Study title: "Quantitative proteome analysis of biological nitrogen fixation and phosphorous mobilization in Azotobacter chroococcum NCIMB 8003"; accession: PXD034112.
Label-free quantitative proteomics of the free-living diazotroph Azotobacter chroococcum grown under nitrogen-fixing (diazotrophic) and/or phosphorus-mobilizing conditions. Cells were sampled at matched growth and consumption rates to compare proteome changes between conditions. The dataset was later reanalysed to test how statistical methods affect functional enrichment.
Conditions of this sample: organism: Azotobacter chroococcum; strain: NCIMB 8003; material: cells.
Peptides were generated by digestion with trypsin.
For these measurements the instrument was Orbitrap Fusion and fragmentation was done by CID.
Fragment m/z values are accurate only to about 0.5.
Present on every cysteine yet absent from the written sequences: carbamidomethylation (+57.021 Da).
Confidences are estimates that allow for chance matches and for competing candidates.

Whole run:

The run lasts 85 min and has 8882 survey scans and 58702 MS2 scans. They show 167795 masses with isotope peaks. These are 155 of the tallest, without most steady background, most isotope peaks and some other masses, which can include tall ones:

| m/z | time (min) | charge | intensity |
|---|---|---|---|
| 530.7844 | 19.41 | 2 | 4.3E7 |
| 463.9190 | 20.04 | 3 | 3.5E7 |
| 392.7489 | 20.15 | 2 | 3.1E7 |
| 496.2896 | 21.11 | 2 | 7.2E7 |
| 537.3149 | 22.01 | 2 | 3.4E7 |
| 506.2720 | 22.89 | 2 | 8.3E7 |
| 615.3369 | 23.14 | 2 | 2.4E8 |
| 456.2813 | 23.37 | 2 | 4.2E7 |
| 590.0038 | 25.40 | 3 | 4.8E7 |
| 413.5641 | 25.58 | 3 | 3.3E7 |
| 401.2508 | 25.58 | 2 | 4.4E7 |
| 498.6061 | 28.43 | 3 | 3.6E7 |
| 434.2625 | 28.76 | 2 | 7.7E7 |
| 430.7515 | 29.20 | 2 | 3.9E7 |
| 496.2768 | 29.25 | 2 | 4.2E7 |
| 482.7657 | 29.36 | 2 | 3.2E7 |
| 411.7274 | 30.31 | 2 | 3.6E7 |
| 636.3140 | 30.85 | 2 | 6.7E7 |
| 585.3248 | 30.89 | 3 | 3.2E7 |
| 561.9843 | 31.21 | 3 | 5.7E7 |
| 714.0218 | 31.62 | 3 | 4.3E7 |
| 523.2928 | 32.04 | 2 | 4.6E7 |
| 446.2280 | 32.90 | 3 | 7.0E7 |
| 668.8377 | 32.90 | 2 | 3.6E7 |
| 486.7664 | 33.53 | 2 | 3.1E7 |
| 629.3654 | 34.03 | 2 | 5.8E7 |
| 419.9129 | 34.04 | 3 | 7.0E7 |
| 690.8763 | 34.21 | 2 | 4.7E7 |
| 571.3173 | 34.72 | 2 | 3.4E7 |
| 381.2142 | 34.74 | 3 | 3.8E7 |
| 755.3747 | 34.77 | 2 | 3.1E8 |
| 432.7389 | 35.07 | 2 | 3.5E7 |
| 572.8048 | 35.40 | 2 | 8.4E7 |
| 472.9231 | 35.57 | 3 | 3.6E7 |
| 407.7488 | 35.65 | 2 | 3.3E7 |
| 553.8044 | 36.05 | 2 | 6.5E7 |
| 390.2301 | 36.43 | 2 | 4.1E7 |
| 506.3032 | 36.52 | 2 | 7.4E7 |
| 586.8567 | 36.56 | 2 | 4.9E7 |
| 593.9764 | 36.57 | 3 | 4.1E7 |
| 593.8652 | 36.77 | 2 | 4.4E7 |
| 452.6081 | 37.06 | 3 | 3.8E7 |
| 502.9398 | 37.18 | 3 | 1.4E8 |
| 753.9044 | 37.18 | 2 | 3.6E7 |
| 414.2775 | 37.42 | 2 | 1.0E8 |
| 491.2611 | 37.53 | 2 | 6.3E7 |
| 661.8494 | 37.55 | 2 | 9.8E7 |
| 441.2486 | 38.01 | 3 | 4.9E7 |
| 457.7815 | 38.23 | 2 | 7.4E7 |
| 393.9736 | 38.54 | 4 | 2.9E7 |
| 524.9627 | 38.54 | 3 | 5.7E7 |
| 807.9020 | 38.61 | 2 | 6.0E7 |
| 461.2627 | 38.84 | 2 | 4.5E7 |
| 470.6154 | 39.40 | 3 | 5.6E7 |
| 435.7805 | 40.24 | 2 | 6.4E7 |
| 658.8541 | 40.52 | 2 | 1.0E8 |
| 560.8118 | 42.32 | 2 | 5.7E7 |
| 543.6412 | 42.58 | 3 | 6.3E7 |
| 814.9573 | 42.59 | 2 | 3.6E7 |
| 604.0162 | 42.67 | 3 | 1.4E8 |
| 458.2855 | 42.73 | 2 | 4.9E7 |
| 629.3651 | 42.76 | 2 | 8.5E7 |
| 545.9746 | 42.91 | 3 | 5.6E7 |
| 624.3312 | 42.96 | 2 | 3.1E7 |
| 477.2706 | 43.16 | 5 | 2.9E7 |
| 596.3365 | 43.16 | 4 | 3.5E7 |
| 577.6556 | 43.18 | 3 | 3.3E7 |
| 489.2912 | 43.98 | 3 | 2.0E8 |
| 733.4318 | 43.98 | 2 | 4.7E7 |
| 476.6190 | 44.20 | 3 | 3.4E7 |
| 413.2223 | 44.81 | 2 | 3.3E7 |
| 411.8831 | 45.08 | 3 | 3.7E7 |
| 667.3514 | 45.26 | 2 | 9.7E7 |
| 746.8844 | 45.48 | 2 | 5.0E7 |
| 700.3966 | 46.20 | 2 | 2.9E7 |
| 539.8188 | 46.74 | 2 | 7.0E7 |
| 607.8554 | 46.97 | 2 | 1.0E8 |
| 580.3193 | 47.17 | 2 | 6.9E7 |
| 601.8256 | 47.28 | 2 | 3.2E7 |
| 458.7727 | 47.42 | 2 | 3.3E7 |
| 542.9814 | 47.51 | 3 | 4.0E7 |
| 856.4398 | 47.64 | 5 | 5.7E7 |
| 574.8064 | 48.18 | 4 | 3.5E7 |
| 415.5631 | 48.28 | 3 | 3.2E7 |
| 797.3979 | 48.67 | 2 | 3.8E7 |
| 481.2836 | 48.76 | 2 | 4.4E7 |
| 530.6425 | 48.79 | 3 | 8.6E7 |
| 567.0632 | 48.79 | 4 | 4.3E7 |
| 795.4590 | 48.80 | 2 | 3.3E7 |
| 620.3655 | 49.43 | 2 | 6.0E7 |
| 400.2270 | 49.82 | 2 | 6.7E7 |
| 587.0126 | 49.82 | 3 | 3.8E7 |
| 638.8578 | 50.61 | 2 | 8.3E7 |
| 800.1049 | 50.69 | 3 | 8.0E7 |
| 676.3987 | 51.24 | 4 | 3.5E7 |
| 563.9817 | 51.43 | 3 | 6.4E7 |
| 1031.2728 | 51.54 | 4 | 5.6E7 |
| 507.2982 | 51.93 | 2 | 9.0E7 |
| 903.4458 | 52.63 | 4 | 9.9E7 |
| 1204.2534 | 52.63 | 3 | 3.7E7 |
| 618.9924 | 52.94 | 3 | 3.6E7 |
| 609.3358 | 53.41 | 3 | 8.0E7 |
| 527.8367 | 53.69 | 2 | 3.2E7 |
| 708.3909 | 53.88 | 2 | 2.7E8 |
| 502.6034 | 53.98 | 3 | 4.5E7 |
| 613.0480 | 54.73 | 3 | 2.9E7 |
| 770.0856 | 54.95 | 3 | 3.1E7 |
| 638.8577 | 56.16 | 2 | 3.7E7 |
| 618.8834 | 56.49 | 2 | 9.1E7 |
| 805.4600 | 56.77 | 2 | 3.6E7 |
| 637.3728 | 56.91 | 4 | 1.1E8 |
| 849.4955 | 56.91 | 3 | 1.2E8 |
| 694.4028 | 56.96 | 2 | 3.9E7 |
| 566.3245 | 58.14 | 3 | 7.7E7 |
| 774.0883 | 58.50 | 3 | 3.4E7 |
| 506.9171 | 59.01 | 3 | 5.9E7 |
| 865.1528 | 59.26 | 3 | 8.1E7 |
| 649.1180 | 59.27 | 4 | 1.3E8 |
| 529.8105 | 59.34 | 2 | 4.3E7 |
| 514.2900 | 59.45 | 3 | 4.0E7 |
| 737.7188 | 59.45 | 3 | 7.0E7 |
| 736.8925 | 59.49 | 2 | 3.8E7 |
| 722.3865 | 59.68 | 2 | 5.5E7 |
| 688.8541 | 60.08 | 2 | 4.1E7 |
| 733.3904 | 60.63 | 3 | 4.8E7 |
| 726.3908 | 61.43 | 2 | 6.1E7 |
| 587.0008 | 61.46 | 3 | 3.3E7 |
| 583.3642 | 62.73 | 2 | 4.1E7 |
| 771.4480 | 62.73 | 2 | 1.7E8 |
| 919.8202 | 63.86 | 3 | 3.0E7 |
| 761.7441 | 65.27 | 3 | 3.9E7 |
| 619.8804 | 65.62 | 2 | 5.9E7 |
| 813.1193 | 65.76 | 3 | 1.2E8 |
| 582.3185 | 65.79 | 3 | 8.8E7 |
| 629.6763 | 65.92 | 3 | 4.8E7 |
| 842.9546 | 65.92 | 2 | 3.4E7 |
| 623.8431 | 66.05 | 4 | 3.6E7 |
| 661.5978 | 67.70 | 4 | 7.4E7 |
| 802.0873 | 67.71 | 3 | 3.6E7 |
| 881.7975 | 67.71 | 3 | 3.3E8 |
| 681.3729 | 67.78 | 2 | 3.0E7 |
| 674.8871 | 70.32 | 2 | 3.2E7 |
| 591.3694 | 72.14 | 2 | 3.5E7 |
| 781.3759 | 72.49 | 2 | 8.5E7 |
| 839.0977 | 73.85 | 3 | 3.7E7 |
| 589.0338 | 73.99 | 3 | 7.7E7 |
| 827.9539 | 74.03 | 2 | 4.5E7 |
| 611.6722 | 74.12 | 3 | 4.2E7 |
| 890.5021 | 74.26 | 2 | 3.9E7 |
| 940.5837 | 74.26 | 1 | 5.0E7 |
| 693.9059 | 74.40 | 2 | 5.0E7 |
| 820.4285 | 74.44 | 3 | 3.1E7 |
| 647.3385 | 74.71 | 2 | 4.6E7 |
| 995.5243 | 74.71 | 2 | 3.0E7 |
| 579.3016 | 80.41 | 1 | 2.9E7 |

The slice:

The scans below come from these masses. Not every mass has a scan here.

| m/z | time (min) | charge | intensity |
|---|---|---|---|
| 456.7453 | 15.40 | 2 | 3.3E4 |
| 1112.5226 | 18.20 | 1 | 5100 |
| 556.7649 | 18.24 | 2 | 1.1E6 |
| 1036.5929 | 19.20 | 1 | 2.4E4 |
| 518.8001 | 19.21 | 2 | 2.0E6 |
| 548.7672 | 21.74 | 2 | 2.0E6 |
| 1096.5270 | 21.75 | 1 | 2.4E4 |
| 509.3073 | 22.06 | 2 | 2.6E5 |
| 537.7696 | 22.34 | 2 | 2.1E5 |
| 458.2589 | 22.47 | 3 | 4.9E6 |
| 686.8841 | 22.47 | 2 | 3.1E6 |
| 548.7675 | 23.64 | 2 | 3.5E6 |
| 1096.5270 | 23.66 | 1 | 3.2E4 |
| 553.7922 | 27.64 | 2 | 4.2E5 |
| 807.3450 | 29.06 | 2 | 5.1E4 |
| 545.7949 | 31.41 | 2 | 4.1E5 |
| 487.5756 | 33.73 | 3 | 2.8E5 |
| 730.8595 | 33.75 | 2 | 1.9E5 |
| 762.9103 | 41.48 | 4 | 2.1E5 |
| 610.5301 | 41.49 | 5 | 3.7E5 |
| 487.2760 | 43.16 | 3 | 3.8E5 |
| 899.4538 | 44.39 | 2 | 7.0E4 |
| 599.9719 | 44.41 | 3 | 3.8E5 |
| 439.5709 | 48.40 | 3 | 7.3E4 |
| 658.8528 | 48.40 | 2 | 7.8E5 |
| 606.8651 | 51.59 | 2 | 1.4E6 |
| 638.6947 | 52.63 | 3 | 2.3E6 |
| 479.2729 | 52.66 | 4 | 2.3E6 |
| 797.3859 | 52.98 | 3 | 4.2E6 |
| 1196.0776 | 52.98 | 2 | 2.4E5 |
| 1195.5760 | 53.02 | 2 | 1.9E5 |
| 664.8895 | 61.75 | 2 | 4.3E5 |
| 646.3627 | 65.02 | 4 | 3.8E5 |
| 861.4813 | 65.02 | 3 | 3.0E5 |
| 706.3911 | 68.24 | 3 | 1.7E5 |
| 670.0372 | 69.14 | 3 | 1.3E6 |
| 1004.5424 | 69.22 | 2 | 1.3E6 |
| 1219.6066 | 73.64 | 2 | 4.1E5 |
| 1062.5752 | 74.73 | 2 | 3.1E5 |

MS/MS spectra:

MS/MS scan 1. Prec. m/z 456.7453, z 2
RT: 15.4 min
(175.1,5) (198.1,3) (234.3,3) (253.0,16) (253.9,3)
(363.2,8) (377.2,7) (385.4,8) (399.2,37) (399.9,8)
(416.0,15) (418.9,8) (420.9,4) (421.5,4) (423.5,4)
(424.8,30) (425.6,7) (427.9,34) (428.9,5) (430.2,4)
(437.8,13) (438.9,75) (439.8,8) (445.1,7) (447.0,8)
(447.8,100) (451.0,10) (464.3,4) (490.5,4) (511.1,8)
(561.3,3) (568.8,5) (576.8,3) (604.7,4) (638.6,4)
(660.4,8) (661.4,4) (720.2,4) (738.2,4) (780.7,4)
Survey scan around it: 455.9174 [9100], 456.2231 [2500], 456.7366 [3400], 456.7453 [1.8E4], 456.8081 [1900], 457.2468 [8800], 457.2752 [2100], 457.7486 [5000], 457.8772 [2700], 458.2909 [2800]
Likeliest peptide: DHKM[+15.9949]PLR
Chance of being right: 45%
Marked peaks:
y1	175.1
b2	253.0
b3-H2O	363.2
y3	385.4
y6 2+	399.2
p-H2O 2+	447.8
b4-NH3	511.1
y5	660.4
y5 iso1	661.4
b6-H2O	720.2
b6	738.2

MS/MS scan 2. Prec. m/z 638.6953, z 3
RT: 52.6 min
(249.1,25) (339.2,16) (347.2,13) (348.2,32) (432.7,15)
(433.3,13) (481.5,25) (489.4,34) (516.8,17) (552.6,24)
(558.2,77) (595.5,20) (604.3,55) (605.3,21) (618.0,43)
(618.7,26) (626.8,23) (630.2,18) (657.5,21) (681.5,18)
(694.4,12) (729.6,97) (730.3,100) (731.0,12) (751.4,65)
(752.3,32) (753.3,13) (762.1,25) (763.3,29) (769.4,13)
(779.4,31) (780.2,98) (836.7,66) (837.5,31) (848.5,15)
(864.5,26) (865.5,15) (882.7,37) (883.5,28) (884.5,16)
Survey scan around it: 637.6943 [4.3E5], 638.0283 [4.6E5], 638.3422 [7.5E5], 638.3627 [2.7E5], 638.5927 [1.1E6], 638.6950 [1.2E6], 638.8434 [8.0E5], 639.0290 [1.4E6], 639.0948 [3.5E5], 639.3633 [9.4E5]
Likeliest peptide: EINPVKANLALFDGERK
Chance of being right: 99%
Marked peaks:
b3-H2O	339.2
y4	489.4
y15 3+	558.2
y5	604.3
y5 iso1	605.3
y12 2+ or b6	681.5
y13 2+	731.0
y6	751.4
y14 2+	779.4
y15 2+	836.7
y7	864.5
y7 iso1	865.5

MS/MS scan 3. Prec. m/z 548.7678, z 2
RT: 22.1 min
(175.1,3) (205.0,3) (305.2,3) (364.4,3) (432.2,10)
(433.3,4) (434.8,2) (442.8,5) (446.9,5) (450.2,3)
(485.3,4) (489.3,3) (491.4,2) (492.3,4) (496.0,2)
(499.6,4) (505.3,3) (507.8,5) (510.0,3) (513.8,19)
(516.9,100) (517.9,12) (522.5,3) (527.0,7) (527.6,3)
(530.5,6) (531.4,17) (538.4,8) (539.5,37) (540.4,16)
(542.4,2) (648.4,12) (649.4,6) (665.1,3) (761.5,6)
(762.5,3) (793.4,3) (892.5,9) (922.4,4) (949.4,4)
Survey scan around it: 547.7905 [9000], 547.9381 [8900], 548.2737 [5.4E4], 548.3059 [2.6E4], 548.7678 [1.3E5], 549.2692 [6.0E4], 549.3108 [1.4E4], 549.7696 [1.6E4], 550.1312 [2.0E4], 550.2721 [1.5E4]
Likeliest peptide: GM[+15.9949]MLTDKER
Chance of being right: 99%
Marked peaks:
y1	175.1
b2	205.0
y3	432.2
y3 iso1	433.3
y7 2+	446.9
p-H2O 2+	539.5
y5	648.4
y5 iso1	649.4
y6	761.5
y6 iso1	762.5
b7	793.4
y7	892.5
b8	922.4

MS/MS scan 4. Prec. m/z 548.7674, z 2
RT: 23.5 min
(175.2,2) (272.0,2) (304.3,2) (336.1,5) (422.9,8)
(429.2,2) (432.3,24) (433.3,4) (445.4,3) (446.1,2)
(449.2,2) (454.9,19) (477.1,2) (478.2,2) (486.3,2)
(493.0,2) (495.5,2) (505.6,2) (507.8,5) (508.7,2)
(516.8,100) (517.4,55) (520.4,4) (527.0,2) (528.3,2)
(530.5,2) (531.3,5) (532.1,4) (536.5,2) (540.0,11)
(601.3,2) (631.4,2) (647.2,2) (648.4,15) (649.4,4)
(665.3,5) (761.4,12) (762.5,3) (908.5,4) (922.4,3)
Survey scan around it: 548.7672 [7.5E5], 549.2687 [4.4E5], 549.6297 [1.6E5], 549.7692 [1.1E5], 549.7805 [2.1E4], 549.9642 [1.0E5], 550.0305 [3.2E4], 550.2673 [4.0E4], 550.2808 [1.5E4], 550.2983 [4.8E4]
Same precursor as scan 3. A modification may sit on another residue here, which would move the fragments between the two sites. Recurring here: scan 3's b8, y1, y3, y5 and y6.
Likeliest peptide: GMM[+15.9949]LTDKER
Chance of being right: 98%
Marked peaks:
y1	175.2
b3	336.1
y3	432.3
y3 iso1	433.3
b4	449.2
y7 2+	454.9
y8 2+	520.4
p-H2O 2+	540.0
y5-NH3	631.4
y5	648.4
y5 iso1	649.4
b6	665.3
y6	761.4
y6 iso1	762.5
y7	908.5
b8	922.4

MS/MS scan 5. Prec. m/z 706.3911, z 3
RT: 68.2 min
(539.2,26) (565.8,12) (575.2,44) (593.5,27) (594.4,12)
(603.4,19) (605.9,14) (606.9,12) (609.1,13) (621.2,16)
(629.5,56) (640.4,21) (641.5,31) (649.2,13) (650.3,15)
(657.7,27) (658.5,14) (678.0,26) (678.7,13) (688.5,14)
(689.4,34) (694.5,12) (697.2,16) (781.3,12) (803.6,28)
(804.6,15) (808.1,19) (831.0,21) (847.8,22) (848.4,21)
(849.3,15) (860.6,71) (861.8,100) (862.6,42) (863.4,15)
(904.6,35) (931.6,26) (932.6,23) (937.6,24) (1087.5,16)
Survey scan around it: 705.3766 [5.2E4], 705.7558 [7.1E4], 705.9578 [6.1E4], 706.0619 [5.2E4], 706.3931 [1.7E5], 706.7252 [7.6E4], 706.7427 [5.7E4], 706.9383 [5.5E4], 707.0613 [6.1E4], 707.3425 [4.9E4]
Likeliest peptide: M[+15.9949]TDRKAVLVVGAGDATGGAIAK
Chance of being right: 30%
Marked peaks:
b12 2+	629.5
y8	688.5
y9	803.6
y9 iso1	804.6
y10	860.6
y11 or b8	931.6

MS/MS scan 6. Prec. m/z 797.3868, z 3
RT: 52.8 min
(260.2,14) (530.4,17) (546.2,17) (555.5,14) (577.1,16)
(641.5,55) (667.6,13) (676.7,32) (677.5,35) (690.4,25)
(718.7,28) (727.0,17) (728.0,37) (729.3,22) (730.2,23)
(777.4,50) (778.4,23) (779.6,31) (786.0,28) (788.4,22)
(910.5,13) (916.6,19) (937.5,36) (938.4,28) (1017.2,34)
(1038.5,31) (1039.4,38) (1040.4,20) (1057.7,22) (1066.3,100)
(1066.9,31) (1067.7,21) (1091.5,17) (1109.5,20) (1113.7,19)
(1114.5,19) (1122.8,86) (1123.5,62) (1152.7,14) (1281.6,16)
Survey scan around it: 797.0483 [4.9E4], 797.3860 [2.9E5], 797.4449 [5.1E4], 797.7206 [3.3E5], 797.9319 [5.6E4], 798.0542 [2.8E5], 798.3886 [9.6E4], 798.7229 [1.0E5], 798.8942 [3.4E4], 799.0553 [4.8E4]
Likeliest peptide: ADIHPNYVEIEATCSCGNVIK
Chance of being right: 99%
Marked peaks:
y2	260.2
y5	530.4
y10-H2O 2+	546.2
y10 2+	555.5
b10 2+	577.1
b11 2+	641.5
y12 2+ or b12 2+	676.7
y6	690.4
b13-H2O 2+	718.7
y7	777.4
y7 iso1	778.4
b8	910.5
y8	937.5
y8 iso1	938.4
y9	1038.5
b9	1039.4
b9 iso1	1040.4
b19 2+	1066.3
y10	1109.5
b20-H2O 2+	1113.7
b20 2+	1122.8
b10	1152.7
b11	1281.6

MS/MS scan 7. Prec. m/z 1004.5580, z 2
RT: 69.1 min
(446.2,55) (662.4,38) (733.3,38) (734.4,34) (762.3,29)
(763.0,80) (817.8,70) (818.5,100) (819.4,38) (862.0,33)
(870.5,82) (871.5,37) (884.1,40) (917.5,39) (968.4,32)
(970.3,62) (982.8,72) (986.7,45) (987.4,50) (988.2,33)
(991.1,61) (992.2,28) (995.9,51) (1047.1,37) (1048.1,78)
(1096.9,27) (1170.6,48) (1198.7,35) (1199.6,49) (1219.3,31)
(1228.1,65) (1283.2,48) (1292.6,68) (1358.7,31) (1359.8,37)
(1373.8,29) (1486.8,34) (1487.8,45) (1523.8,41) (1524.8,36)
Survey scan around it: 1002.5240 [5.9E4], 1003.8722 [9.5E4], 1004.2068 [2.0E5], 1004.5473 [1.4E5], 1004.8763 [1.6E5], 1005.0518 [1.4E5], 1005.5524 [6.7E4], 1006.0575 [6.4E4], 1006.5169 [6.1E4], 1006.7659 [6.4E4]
Likeliest peptide: QRLYLETLQEVLSNSSK
Chance of being right: 90%
Marked peaks:
p-H2O 2+	995.9
b11	1373.8
b12	1486.8

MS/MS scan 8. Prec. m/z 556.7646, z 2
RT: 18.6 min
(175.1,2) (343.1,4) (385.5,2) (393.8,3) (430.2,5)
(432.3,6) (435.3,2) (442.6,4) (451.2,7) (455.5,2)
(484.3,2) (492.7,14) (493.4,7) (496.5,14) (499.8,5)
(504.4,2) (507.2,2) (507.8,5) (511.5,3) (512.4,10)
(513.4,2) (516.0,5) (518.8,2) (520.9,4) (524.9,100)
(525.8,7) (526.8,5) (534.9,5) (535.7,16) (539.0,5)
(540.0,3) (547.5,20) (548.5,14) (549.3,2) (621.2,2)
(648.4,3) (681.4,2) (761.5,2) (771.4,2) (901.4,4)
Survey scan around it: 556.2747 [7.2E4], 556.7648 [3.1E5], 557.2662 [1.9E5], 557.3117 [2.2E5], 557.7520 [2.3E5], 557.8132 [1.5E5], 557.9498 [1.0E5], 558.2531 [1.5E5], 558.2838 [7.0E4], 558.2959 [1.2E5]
Compared with scan 3, this peptide measures about 15.99 Da heavier. Shared peaks include that scan's y1, y3 and y5.
Likeliest peptide: GM[+15.9949]M[+15.9949]LTDKER
Chance of being right: 90%
Marked peaks:
y1	175.1
y3	432.3
y5	648.4
b6	681.4

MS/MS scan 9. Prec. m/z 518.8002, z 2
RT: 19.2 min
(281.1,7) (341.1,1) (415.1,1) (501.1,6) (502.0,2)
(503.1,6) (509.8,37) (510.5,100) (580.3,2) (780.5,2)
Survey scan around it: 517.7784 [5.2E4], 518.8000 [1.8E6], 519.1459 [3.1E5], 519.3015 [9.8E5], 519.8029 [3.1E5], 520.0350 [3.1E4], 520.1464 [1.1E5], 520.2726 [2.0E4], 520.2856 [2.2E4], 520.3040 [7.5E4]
Likeliest peptide: QQTVAKYAK
Chance of being right: 90%
Marked peaks:
b3-NH3	341.1
p-H2O 2+	509.8

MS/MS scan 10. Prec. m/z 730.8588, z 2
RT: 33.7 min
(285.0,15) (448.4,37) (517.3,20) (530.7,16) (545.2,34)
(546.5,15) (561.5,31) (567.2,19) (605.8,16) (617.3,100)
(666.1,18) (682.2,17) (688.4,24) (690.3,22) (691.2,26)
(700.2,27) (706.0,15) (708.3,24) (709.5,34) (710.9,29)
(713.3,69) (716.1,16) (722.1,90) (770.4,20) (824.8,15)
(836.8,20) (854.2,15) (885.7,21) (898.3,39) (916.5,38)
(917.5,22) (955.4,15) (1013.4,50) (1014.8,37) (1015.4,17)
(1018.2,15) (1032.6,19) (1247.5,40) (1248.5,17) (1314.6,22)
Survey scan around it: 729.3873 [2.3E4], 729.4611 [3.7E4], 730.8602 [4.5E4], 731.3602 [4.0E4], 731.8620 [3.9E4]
Likeliest peptide: GRPYAPQGADWDK
Chance of being right: 99%
Marked peaks:
y3	448.4
a5	517.3
b5	545.2
y6	691.2
p-H2O 2+	722.1
b7	770.4
b9	898.3
y8	916.5
y8 iso1	917.5
b10	1013.4
y11	1247.5
y11 iso1	1248.5
b12	1314.6

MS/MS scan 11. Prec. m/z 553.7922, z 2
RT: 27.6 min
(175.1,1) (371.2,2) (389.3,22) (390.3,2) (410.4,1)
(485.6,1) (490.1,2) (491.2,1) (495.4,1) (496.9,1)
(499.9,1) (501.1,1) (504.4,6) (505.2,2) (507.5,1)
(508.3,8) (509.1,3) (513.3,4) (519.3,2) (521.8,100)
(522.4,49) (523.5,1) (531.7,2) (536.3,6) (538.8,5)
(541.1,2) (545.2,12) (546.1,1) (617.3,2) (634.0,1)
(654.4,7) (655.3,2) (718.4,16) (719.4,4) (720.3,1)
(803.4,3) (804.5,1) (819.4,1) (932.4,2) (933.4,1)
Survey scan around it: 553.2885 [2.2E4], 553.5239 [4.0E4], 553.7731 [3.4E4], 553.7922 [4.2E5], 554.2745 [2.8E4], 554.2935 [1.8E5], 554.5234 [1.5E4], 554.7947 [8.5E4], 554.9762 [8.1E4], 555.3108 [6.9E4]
Likeliest peptide: M[+15.9949]RGELDTLR
Chance of being right: 99%
Marked peaks:
y3	389.3
y3 iso1	390.3
y4	504.4
y4 iso1	505.2
b6	718.4
b6 iso1	719.4
y7	803.4
y7 iso1	804.5

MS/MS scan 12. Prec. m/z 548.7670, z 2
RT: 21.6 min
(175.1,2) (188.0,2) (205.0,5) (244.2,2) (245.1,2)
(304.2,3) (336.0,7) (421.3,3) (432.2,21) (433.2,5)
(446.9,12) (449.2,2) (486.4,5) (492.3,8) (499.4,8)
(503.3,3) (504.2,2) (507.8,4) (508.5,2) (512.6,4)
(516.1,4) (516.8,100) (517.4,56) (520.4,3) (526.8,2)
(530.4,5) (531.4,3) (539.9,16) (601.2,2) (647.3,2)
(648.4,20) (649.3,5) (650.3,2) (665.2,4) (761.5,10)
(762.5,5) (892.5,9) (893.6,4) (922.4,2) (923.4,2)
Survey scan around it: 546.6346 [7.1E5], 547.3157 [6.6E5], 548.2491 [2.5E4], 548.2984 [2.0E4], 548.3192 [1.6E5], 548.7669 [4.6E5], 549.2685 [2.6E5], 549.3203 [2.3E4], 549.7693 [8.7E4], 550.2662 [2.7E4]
Same precursor as scan 4, but 2 min earlier. A modification may sit on another residue here, which would move the fragments between the two sites. Recurring here: scan 4's b4, b6, b8, y1, y3, y5, y6 and y8 2+.
Likeliest peptide: GM[+15.9949]MLTDKER
Chance of being right: 99%
Marked peaks:
y1	175.1
b2-NH3	188.0
b2	205.0
y2	304.2
b3	336.0
a4	421.3
y3	432.2
y3 iso1	433.2
y7 2+	446.9
b4	449.2
y8 2+	520.4
p-H2O 2+	539.9
b6-H2O	647.3
y5	648.4
y5 iso1	649.3
b6	665.2
y6	761.5
y6 iso1	762.5
y7	892.5
y7 iso1	893.6
b8	922.4

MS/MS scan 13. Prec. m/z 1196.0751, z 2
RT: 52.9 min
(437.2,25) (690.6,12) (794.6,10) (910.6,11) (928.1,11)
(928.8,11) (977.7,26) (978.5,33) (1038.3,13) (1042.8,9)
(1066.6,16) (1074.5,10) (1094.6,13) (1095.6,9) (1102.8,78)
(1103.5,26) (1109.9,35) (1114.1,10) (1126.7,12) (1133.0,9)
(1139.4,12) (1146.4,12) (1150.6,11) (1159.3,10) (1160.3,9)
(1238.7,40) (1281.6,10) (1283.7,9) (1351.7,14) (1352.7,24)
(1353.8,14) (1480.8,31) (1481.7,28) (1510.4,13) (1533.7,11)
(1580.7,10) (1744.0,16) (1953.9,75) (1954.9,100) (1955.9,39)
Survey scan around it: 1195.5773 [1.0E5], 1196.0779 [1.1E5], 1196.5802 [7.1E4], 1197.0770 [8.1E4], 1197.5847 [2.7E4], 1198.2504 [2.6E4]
Likeliest peptide: ADIHPNYVEIEATCSCGNVIK at M+1
Chance of being right: 99%
Marked peaks:
b4	437.2
b8	910.6
y17 2+	977.7
y19 2+	1102.8
y11	1238.7
b11	1281.6
y12	1351.7
b12	1352.7
b12 iso1	1353.8
y13	1480.8
y13 iso1	1481.7
y17	1953.9
y17 iso1	1954.9

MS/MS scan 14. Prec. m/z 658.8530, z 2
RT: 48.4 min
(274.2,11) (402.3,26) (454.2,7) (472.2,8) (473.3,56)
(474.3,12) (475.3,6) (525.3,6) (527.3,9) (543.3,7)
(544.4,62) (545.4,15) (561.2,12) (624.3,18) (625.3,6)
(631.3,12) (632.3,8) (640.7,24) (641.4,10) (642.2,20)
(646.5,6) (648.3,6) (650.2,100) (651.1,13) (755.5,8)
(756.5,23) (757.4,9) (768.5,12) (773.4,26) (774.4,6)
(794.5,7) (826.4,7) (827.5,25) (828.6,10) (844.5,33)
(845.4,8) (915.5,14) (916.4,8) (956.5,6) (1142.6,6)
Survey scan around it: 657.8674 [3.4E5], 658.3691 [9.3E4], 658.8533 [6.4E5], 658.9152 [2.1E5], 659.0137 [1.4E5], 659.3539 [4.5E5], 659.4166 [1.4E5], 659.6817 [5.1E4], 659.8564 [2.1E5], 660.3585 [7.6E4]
Likeliest peptide: DGSTEAVIAAQVR
Chance of being right: 99%
Marked peaks:
y2	274.2
y3	402.3
b5-H2O	472.2
y4	473.3
y4 iso1	474.3
y5-NH3	527.3
b6-H2O	543.3
y5	544.4
y5 iso1	545.4
b6	561.2
b7-H2O	642.2
p-H2O 2+	650.2
b8-H2O	755.5
y7	756.5
y7 iso1	757.4
b8	773.4
b8 iso1	774.4
b9-H2O	826.4
y8	827.5
y8 iso1	828.6
b9	844.5
b9 iso1	845.4
b10	915.5
b10 iso1	916.4
y9	956.5
b12	1142.6

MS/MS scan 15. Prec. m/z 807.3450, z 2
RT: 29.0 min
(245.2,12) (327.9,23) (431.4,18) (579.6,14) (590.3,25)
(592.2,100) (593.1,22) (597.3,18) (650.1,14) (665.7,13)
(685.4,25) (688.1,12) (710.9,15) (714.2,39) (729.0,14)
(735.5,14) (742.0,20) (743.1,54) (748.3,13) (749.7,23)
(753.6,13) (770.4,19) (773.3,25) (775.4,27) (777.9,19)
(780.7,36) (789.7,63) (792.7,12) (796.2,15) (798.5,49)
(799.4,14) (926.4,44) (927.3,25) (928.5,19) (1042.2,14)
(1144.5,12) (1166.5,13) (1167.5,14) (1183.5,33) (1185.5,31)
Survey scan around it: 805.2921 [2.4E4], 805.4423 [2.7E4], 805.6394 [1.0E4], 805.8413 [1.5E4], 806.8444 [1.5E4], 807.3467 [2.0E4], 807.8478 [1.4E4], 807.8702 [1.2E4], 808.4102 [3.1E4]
Likeliest peptide: MIADPCPDCHGQGR
Chance of being right: 90%
Marked peaks:
b2	245.2
b4	431.4
y10 2+	592.2
y11 2+	650.1
y12 2+	685.4
b6	688.1
y6	714.2
y13 2+	742.0
p-H2O 2+	798.5
y8	926.4
y8 iso1	927.3
y10-NH3	1166.5
y10	1183.5

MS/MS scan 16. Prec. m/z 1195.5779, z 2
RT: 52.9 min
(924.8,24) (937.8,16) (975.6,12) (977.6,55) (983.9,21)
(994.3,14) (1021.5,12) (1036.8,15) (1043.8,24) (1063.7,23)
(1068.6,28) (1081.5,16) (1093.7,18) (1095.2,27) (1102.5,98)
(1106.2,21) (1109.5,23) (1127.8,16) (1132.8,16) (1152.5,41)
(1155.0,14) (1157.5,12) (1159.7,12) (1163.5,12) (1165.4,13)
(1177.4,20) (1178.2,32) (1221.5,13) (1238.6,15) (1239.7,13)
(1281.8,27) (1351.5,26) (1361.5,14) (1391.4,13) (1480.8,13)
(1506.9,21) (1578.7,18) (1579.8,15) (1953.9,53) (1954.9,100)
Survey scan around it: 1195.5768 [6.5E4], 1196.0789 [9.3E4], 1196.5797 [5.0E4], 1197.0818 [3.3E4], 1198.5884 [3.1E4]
Likeliest peptide: ADIHPNYVEIEATCSCGNVIK
Chance of being right: 90%
Marked peaks:
y17 2+	977.6
b9-H2O or y9-NH3	1021.5
y19 2+	1102.5
y10	1109.5
b10	1152.5
y11-NH3	1221.5
y11	1238.6
y11 iso1	1239.7
y12	1351.5
y13	1480.8
y14	1579.8
y17	1953.9

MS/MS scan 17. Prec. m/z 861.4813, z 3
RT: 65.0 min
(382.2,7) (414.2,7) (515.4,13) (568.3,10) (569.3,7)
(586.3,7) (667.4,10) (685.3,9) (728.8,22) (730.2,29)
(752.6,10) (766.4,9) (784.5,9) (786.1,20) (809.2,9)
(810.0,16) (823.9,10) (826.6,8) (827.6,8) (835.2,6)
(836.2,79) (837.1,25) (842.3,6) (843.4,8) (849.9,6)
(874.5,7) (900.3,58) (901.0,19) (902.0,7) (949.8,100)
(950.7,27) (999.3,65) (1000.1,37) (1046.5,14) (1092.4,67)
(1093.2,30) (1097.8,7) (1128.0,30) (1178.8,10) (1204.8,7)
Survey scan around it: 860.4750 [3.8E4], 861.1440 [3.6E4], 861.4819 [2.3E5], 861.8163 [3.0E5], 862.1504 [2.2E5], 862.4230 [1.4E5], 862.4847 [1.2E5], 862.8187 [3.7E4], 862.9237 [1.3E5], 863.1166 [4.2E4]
Likeliest peptide: GVATAWVVKPDNSVELRELETLR
Chance of being right: 90%
Marked peaks:
b5-H2O	382.2
y8 2+	515.4
b6-H2O	568.3
b6	586.3
b7-H2O	667.4
b7	685.3
y18 3+	728.8
y12 2+	730.2
b8-H2O	766.4
b8	784.5
y20 3+	786.1
y14 2+	836.2
y15 2+	900.3
y16 2+	949.8
y17 2+	999.3
y18 2+	1092.4
b20 2+	1097.8
y19 2+	1128.0

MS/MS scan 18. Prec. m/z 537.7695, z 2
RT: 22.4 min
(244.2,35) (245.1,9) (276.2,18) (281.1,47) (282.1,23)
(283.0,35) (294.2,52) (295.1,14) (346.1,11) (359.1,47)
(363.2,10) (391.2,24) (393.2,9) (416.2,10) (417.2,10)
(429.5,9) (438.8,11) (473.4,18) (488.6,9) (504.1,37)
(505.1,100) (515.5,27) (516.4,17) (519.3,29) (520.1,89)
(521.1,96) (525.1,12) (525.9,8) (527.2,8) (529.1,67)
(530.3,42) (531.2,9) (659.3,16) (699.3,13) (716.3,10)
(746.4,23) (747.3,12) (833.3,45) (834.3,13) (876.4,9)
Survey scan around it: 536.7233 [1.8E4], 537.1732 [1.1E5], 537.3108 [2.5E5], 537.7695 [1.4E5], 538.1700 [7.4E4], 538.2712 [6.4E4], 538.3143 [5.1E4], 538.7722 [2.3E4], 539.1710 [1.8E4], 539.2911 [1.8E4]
Likeliest peptide: AGISSEGNPSR
Chance of being right: 99%
Marked peaks:
y2-H2O	244.2
y3	359.1
b5	416.2
y8 2+	417.2
b6-H2O	527.2
p-H2O 2+	529.1
y5	530.3
y5 iso1	531.2
y6	659.3
b8-NH3	699.3
b8	716.3
y7	746.4
y7 iso1	747.3
y8	833.3
y8 iso1	834.3

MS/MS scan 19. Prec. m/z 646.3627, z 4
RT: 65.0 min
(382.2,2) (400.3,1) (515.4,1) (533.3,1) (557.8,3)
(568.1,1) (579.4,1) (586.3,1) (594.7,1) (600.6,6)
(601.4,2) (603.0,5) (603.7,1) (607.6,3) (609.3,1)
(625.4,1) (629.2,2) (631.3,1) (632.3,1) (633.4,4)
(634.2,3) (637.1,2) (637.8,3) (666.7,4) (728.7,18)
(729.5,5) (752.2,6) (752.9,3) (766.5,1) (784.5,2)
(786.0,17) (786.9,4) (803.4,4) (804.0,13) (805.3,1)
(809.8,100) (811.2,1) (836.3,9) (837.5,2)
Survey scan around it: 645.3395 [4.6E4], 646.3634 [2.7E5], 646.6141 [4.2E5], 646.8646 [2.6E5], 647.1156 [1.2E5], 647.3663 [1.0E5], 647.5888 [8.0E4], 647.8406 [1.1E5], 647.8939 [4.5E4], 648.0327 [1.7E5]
Same neutral mass as scan 17, in a different charge state and at about the same time. Shared peaks include that scan's b8, y14 2+, y18 3+ and y20 3+.
Likeliest peptide: GVATAWVVKPDNSVELRELETLR
Chance of being right: 99%
Marked peaks:
b5-H2O	382.2
y18 3+	728.7
b8	784.5
y20 3+	786.0
y21 3+	809.8
y14 2+	836.3

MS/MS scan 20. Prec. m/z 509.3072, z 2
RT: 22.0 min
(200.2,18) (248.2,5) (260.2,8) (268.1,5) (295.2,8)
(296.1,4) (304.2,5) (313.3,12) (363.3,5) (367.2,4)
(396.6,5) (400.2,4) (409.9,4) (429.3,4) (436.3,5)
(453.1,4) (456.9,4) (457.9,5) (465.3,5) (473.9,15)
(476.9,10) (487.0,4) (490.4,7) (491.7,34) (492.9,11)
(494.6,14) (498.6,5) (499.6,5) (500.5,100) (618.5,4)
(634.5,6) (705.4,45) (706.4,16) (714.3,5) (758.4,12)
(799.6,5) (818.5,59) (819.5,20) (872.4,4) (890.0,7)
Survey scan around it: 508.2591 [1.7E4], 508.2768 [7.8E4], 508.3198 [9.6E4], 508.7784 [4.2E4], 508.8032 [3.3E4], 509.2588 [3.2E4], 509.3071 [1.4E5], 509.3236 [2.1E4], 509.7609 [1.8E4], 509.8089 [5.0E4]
Likeliest peptide: AKISQTELK
Chance of being right: 99%
Marked peaks:
b2	200.2
y2	260.2
b3	313.3
b4	400.2
y7 2+	409.9
y8 2+	473.9
y4	490.4
p-H2O 2+	500.5
y5	618.5
y6	705.4
y6 iso1	706.4
b7	758.4
y7	818.5
y7 iso1	819.5

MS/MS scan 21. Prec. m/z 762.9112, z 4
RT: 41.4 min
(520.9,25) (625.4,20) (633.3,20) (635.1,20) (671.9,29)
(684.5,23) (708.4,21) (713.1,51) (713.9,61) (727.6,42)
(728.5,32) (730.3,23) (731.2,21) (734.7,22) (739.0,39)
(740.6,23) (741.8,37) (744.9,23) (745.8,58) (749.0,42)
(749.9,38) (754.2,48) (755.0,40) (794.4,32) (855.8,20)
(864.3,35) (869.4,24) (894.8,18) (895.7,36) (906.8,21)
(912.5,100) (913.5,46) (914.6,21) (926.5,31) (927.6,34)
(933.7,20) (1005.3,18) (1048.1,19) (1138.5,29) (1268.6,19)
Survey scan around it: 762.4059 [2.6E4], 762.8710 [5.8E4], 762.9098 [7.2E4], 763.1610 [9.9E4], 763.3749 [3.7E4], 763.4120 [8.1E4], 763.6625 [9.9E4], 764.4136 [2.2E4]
Likeliest peptide: GGHDPYKVYAAYHQAVNHKGQPSVILAK
Chance of being right: 90%
Marked peaks:
y10 2+	520.9
b19 3+	713.1
y7	727.6
b13 2+	730.3
b14 2+	794.4
y16 2+	864.3
b24 3+	869.4
b25 3+	906.8
y9	912.5
y9 iso1	913.5
b18 2+	1005.3

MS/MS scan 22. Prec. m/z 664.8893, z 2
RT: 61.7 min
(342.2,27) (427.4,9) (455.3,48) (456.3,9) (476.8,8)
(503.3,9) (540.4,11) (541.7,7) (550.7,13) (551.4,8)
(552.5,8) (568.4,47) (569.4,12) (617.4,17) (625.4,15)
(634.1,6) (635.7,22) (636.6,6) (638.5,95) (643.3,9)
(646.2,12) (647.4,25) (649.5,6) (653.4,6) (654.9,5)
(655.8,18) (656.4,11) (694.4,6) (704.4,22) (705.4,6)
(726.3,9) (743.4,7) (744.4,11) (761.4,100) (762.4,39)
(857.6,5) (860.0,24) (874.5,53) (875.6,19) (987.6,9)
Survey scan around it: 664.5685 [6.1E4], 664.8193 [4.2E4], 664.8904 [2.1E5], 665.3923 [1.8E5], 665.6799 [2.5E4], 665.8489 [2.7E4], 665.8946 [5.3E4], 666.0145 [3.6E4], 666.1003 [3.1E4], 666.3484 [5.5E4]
Likeliest peptide: IDLLLGSNSQLR
Chance of being right: 99%
Marked peaks:
b3	342.2
a4	427.4
b4	455.3
b4 iso1	456.3
y4	503.3
a5	540.4
b5	568.4
b5 iso1	569.4
y5	617.4
b6	625.4
p-H2O 2+	655.8
b7-H2O	694.4
y6	704.4
y6 iso1	705.4
y7-H2O	743.4
y7-NH3	744.4
y7	761.4
y7 iso1	762.4
y8-NH3	857.6
y8	874.5
y8 iso1	875.6
y9	987.6

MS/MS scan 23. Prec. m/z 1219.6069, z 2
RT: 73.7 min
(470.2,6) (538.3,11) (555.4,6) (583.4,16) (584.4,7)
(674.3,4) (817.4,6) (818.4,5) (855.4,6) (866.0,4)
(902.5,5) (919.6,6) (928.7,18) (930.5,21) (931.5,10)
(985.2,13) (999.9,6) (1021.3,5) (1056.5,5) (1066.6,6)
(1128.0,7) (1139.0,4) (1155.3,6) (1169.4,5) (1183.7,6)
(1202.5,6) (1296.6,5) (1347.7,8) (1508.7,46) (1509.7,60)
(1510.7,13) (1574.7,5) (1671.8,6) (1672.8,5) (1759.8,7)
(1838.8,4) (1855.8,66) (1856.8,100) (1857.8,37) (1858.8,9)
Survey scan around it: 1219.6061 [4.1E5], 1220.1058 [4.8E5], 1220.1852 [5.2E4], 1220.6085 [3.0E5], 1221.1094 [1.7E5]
Likeliest peptide: LAGVEIPSYPDTESSFAELQER
Chance of being right: 90%
Marked peaks:
b5	470.2
a6	555.4
b6	583.4
b6 iso1	584.4
y5	674.3
a9	902.5
y16 2+	928.7
b9	930.5
b9 iso1	931.5
y17 2+	985.2
y9	1066.6
y11	1296.6
y13	1508.7
y14	1671.8
y14 iso1	1672.8
y16-NH3	1838.8
y16	1855.8

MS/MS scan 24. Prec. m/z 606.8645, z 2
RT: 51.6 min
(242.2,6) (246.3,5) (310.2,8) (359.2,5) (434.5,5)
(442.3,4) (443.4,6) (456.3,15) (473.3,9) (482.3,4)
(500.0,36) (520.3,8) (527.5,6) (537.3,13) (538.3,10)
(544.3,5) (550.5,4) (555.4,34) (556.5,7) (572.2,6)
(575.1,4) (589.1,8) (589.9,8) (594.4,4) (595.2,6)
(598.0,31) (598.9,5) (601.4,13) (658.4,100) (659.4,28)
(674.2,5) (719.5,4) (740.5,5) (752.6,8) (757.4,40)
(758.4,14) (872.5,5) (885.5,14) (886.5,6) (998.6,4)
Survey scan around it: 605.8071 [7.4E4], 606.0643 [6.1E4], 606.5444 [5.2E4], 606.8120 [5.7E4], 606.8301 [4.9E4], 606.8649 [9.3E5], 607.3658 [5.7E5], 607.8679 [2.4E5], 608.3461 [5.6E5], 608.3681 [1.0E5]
Likeliest peptide: LTLQVGGANLAR
Chance of being right: 99%
Marked peaks:
y2	246.3
b3-H2O	310.2
y3	359.2
y9 2+	443.4
b4	456.3
y4	473.3
y10 2+	500.0
b5-H2O	537.3
y5	544.3
y11 2+	550.5
b5	555.4
b5 iso1	556.5
b6-H2O	594.4
p-H2O 2+	598.0
y6	601.4
y7	658.4
y7 iso1	659.4
b8	740.5
y8	757.4
y8 iso1	758.4
y9	885.5
y9 iso1	886.5
y10	998.6

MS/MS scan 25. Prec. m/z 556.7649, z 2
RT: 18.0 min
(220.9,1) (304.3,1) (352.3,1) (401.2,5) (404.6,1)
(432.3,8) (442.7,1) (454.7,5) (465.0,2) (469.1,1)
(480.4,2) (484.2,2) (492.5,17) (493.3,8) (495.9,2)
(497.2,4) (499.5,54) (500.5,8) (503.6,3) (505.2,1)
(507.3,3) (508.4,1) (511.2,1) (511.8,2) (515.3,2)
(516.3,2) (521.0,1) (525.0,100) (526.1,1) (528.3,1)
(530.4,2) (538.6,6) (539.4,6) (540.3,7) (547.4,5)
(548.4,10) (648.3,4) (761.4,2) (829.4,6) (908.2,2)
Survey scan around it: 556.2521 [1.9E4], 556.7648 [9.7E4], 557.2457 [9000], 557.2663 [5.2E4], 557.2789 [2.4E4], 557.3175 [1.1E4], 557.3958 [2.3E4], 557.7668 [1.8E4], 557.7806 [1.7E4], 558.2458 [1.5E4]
Against scan 3, the neutral mass is about 15.99 Da heavier. Shared peaks include scan 3's y3, y5 and y6. Shifted by that mass, divided by the ion's charge: scan 3's y7 2+ to 454.7.
Likeliest peptide: GM[+15.9949]M[+15.9949]LTDKER
Chance of being right: 90%
Marked peaks:
y3	432.3
y7 2+	454.7
y4	547.4
y5	648.3
y6	761.4

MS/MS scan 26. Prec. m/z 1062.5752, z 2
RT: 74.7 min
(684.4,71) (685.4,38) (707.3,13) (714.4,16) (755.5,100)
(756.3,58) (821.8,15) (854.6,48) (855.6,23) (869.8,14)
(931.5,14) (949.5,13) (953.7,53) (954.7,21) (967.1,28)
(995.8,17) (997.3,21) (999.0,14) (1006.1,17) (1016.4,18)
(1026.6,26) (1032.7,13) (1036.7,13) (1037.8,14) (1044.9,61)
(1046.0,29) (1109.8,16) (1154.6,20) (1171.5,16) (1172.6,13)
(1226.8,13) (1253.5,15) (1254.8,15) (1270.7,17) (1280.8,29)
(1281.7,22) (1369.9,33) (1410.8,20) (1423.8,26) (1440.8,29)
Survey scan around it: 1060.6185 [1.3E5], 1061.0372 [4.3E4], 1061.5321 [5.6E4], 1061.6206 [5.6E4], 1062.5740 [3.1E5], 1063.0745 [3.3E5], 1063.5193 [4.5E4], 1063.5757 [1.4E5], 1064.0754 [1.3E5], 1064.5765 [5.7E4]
Likeliest peptide: DNVECLIGNGVVVAPDALLR
Chance of being right: 90%
Marked peaks:
y6	684.4
y6 iso1	685.4
b6-NH3	714.4
y7	755.5
y7 iso1	756.3
y8	854.6
y8 iso1	855.6
y9	953.7
y9 iso1	954.7
y11	1109.8
b11-NH3	1154.6
b11	1171.5
b11 iso1	1172.6
b12	1270.7
y13	1280.8
y13 iso1	1281.7
b13	1369.9
b14-NH3	1423.8
b14	1440.8

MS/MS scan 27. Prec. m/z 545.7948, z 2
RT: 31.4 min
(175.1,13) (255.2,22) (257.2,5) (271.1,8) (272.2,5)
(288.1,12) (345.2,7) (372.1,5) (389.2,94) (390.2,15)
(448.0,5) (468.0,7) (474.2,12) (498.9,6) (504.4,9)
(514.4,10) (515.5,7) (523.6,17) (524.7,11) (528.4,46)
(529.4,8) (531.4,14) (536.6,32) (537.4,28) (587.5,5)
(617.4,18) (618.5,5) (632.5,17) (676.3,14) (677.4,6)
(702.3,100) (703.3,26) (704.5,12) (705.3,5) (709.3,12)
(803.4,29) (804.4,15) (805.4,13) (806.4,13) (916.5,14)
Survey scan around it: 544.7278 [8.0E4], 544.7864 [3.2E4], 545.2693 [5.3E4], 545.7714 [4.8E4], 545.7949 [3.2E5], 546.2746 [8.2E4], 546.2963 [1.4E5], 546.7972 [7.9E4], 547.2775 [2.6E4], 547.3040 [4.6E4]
Against scan 11, the neutral mass is about 15.99 Da lighter. Shared peaks include scan 11's y3, y4 and y7. Moved by the same mass: that scan's b6 to 702.3.
Likeliest peptide: MRGELDTLR
Chance of being right: 99%
Marked peaks:
y1	175.1
b2-NH3 or y2-NH3	271.1
b2 or y2	288.1
b3	345.2
y3-NH3	372.1
y3	389.2
y3 iso1	390.2
b4	474.2
y4	504.4
p-H2O 2+	536.6
y5	617.4
y5 iso1	618.5
b6	702.3
b6 iso1	703.3
y7	803.4
y7 iso1	804.4
b8	916.5

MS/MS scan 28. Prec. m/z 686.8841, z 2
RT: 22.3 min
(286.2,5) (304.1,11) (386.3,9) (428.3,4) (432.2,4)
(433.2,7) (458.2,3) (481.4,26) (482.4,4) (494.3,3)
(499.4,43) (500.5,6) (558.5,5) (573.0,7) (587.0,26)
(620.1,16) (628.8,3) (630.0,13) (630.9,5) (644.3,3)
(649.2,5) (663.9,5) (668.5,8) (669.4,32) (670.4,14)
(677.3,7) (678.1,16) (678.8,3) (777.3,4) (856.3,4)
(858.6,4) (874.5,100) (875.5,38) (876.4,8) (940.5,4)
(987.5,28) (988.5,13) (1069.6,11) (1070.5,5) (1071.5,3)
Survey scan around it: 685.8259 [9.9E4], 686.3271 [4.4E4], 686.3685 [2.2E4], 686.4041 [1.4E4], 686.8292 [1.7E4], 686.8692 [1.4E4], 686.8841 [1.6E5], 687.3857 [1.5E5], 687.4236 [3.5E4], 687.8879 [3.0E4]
Likeliest peptide: SIGKLPKSEEER
Chance of being right: 99%
Marked peaks:
y2-H2O	286.2
y2	304.1
b4	386.3
y3	433.2
b5-H2O	481.4
y8 2+	494.3
b5	499.4
b5 iso1	500.5
y9 2+	558.5
y10 2+	587.0
y5	649.2
p-H2O 2+	678.1
y6	777.3
y7-H2O	856.3
y7	874.5
y7 iso1	875.5
b9	940.5
y8	987.5
y8 iso1	988.5
b10	1069.6
b10 iso1	1070.5

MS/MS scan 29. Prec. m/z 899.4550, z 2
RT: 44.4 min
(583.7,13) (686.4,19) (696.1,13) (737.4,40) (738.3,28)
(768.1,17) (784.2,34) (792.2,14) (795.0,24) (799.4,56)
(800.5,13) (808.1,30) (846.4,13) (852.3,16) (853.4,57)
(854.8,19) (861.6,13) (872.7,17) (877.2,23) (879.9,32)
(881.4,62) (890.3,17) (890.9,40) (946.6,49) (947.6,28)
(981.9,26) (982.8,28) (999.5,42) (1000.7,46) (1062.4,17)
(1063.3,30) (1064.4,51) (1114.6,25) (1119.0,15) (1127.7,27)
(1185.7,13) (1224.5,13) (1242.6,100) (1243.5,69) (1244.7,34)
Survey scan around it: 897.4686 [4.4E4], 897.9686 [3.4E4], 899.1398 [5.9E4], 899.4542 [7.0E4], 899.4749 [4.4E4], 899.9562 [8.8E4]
Likeliest peptide: ALNEKGADFDYSAAAVR
Chance of being right: 90%
Marked peaks:
y7	737.4
b8	799.4
b8 iso1	800.5
y8	852.3
b9	946.6
b9 iso1	947.6
y9	999.5
y10	1114.6
y11	1185.7
b11	1224.5
y12	1242.6
y12 iso1	1243.5

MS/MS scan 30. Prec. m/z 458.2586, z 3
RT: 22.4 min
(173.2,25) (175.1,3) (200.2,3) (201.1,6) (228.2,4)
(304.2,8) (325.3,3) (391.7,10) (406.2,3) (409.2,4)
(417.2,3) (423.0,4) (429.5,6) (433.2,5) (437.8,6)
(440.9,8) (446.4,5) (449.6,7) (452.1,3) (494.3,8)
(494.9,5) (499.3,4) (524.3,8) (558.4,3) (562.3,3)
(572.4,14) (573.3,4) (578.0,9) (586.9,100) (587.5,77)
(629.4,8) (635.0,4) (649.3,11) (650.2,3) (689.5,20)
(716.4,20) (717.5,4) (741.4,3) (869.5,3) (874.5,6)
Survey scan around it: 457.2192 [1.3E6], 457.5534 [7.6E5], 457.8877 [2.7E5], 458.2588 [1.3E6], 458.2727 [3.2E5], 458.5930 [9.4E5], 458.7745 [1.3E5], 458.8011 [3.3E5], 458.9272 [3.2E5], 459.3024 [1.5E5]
Same neutral mass as scan 28, at another charge and at about the same time. The peaks in common include scan 28's b5, y2, y3, y5, y7, y8 2+, y9 2+ and y10 2+.
Likeliest peptide: SIGKLPKSEEER
Chance of being right: 99%
Marked peaks:
a2	173.2
y1	175.1
b2	201.1
y2	304.2
y5 2+	325.3
y10 3+	391.7
b8 2+	406.2
y3	433.2
y7 2+	437.8
y8 2+	494.3
b5	499.3
y9 2+	558.4
y4	562.3
y10-H2O 2+	578.0
y10 2+	586.9
y5	649.3
y5 iso1	650.2
y7	874.5

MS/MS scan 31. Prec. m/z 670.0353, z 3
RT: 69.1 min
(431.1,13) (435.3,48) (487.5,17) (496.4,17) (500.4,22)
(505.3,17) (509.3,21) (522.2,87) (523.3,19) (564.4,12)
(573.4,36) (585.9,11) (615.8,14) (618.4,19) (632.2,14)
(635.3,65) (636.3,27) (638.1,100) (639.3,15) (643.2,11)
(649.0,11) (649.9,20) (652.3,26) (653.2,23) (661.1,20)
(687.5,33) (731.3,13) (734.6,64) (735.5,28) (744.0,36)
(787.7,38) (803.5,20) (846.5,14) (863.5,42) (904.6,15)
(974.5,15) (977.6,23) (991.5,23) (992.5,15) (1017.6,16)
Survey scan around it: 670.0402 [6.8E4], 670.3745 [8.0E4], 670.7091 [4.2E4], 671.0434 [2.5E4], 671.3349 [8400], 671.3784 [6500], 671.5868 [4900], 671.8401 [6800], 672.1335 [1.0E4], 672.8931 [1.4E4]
Likeliest peptide: QRLYLETLQEVLSNSSK
Chance of being right: 99%
Marked peaks:
y4	435.3
y9 2+	496.4
b8-H2O 2+	500.4
b8 2+	509.3
y5	522.2
y5 iso1	523.3
b9-H2O 2+	564.4
b9 2+	573.4
y6-NH3	618.4
y6	635.3
y6 iso1	636.3
b10 2+	638.1
b11 2+	687.5
b12 2+	744.0
b13 2+	787.7
b6	803.5
y8	863.5
b7	904.6
y9-NH3	974.5
y9	991.5
y9 iso1	992.5
b8	1017.6

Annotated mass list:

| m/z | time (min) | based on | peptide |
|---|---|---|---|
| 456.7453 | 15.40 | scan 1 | DHKM[+15.9949]PLR (only a guess) |
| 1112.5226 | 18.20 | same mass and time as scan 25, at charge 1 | GM[+15.9949]M[+15.9949]LTDKER |
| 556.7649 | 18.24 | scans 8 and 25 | GM[+15.9949]M[+15.9949]LTDKER |
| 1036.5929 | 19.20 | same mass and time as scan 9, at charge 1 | QQTVAKYAK |
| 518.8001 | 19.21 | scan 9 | QQTVAKYAK |
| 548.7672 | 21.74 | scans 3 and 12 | GM[+15.9949]MLTDKER |
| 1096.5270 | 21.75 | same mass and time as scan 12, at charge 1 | GM[+15.9949]MLTDKER |
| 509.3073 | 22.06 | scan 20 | AKISQTELK |
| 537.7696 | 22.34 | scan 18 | AGISSEGNPSR |
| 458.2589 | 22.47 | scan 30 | SIGKLPKSEEER |
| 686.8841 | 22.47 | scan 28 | SIGKLPKSEEER |
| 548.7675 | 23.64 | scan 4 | GMM[+15.9949]LTDKER |
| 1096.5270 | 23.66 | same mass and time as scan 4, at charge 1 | GMM[+15.9949]LTDKER |
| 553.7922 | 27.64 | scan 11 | M[+15.9949]RGELDTLR |
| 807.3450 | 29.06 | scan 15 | MIADPCPDCHGQGR |
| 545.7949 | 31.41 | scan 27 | MRGELDTLR |
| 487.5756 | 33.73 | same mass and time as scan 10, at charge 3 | GRPYAPQGADWDK |
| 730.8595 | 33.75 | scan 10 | GRPYAPQGADWDK |
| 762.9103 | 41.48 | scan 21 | GGHDPYKVYAAYHQAVNHKGQPSVILAK |
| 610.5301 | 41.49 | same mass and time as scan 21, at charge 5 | GGHDPYKVYAAYHQAVNHKGQPSVILAK |
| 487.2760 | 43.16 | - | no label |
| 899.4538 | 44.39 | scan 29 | ALNEKGADFDYSAAAVR |
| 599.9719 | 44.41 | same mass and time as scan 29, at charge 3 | ALNEKGADFDYSAAAVR |
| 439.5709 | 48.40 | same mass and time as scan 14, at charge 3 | DGSTEAVIAAQVR |
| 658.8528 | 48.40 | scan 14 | DGSTEAVIAAQVR |
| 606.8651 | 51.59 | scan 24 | LTLQVGGANLAR |
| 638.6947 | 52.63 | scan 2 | EINPVKANLALFDGERK |
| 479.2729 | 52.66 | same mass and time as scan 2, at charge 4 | EINPVKANLALFDGERK |
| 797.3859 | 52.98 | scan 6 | ADIHPNYVEIEATCSCGNVIK |
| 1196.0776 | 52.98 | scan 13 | ADIHPNYVEIEATCSCGNVIK at M+1 |
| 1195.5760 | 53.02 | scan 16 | ADIHPNYVEIEATCSCGNVIK |
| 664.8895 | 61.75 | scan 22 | IDLLLGSNSQLR |
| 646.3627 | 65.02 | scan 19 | GVATAWVVKPDNSVELRELETLR |
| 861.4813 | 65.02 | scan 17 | GVATAWVVKPDNSVELRELETLR |
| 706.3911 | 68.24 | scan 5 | M[+15.9949]TDRKAVLVVGAGDATGGAIAK (only a guess) |
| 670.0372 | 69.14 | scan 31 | QRLYLETLQEVLSNSSK |
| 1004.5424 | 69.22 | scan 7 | QRLYLETLQEVLSNSSK |
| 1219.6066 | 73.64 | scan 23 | LAGVEIPSYPDTESSFAELQER |
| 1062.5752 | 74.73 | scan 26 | DNVECLIGNGVVVAPDALLR |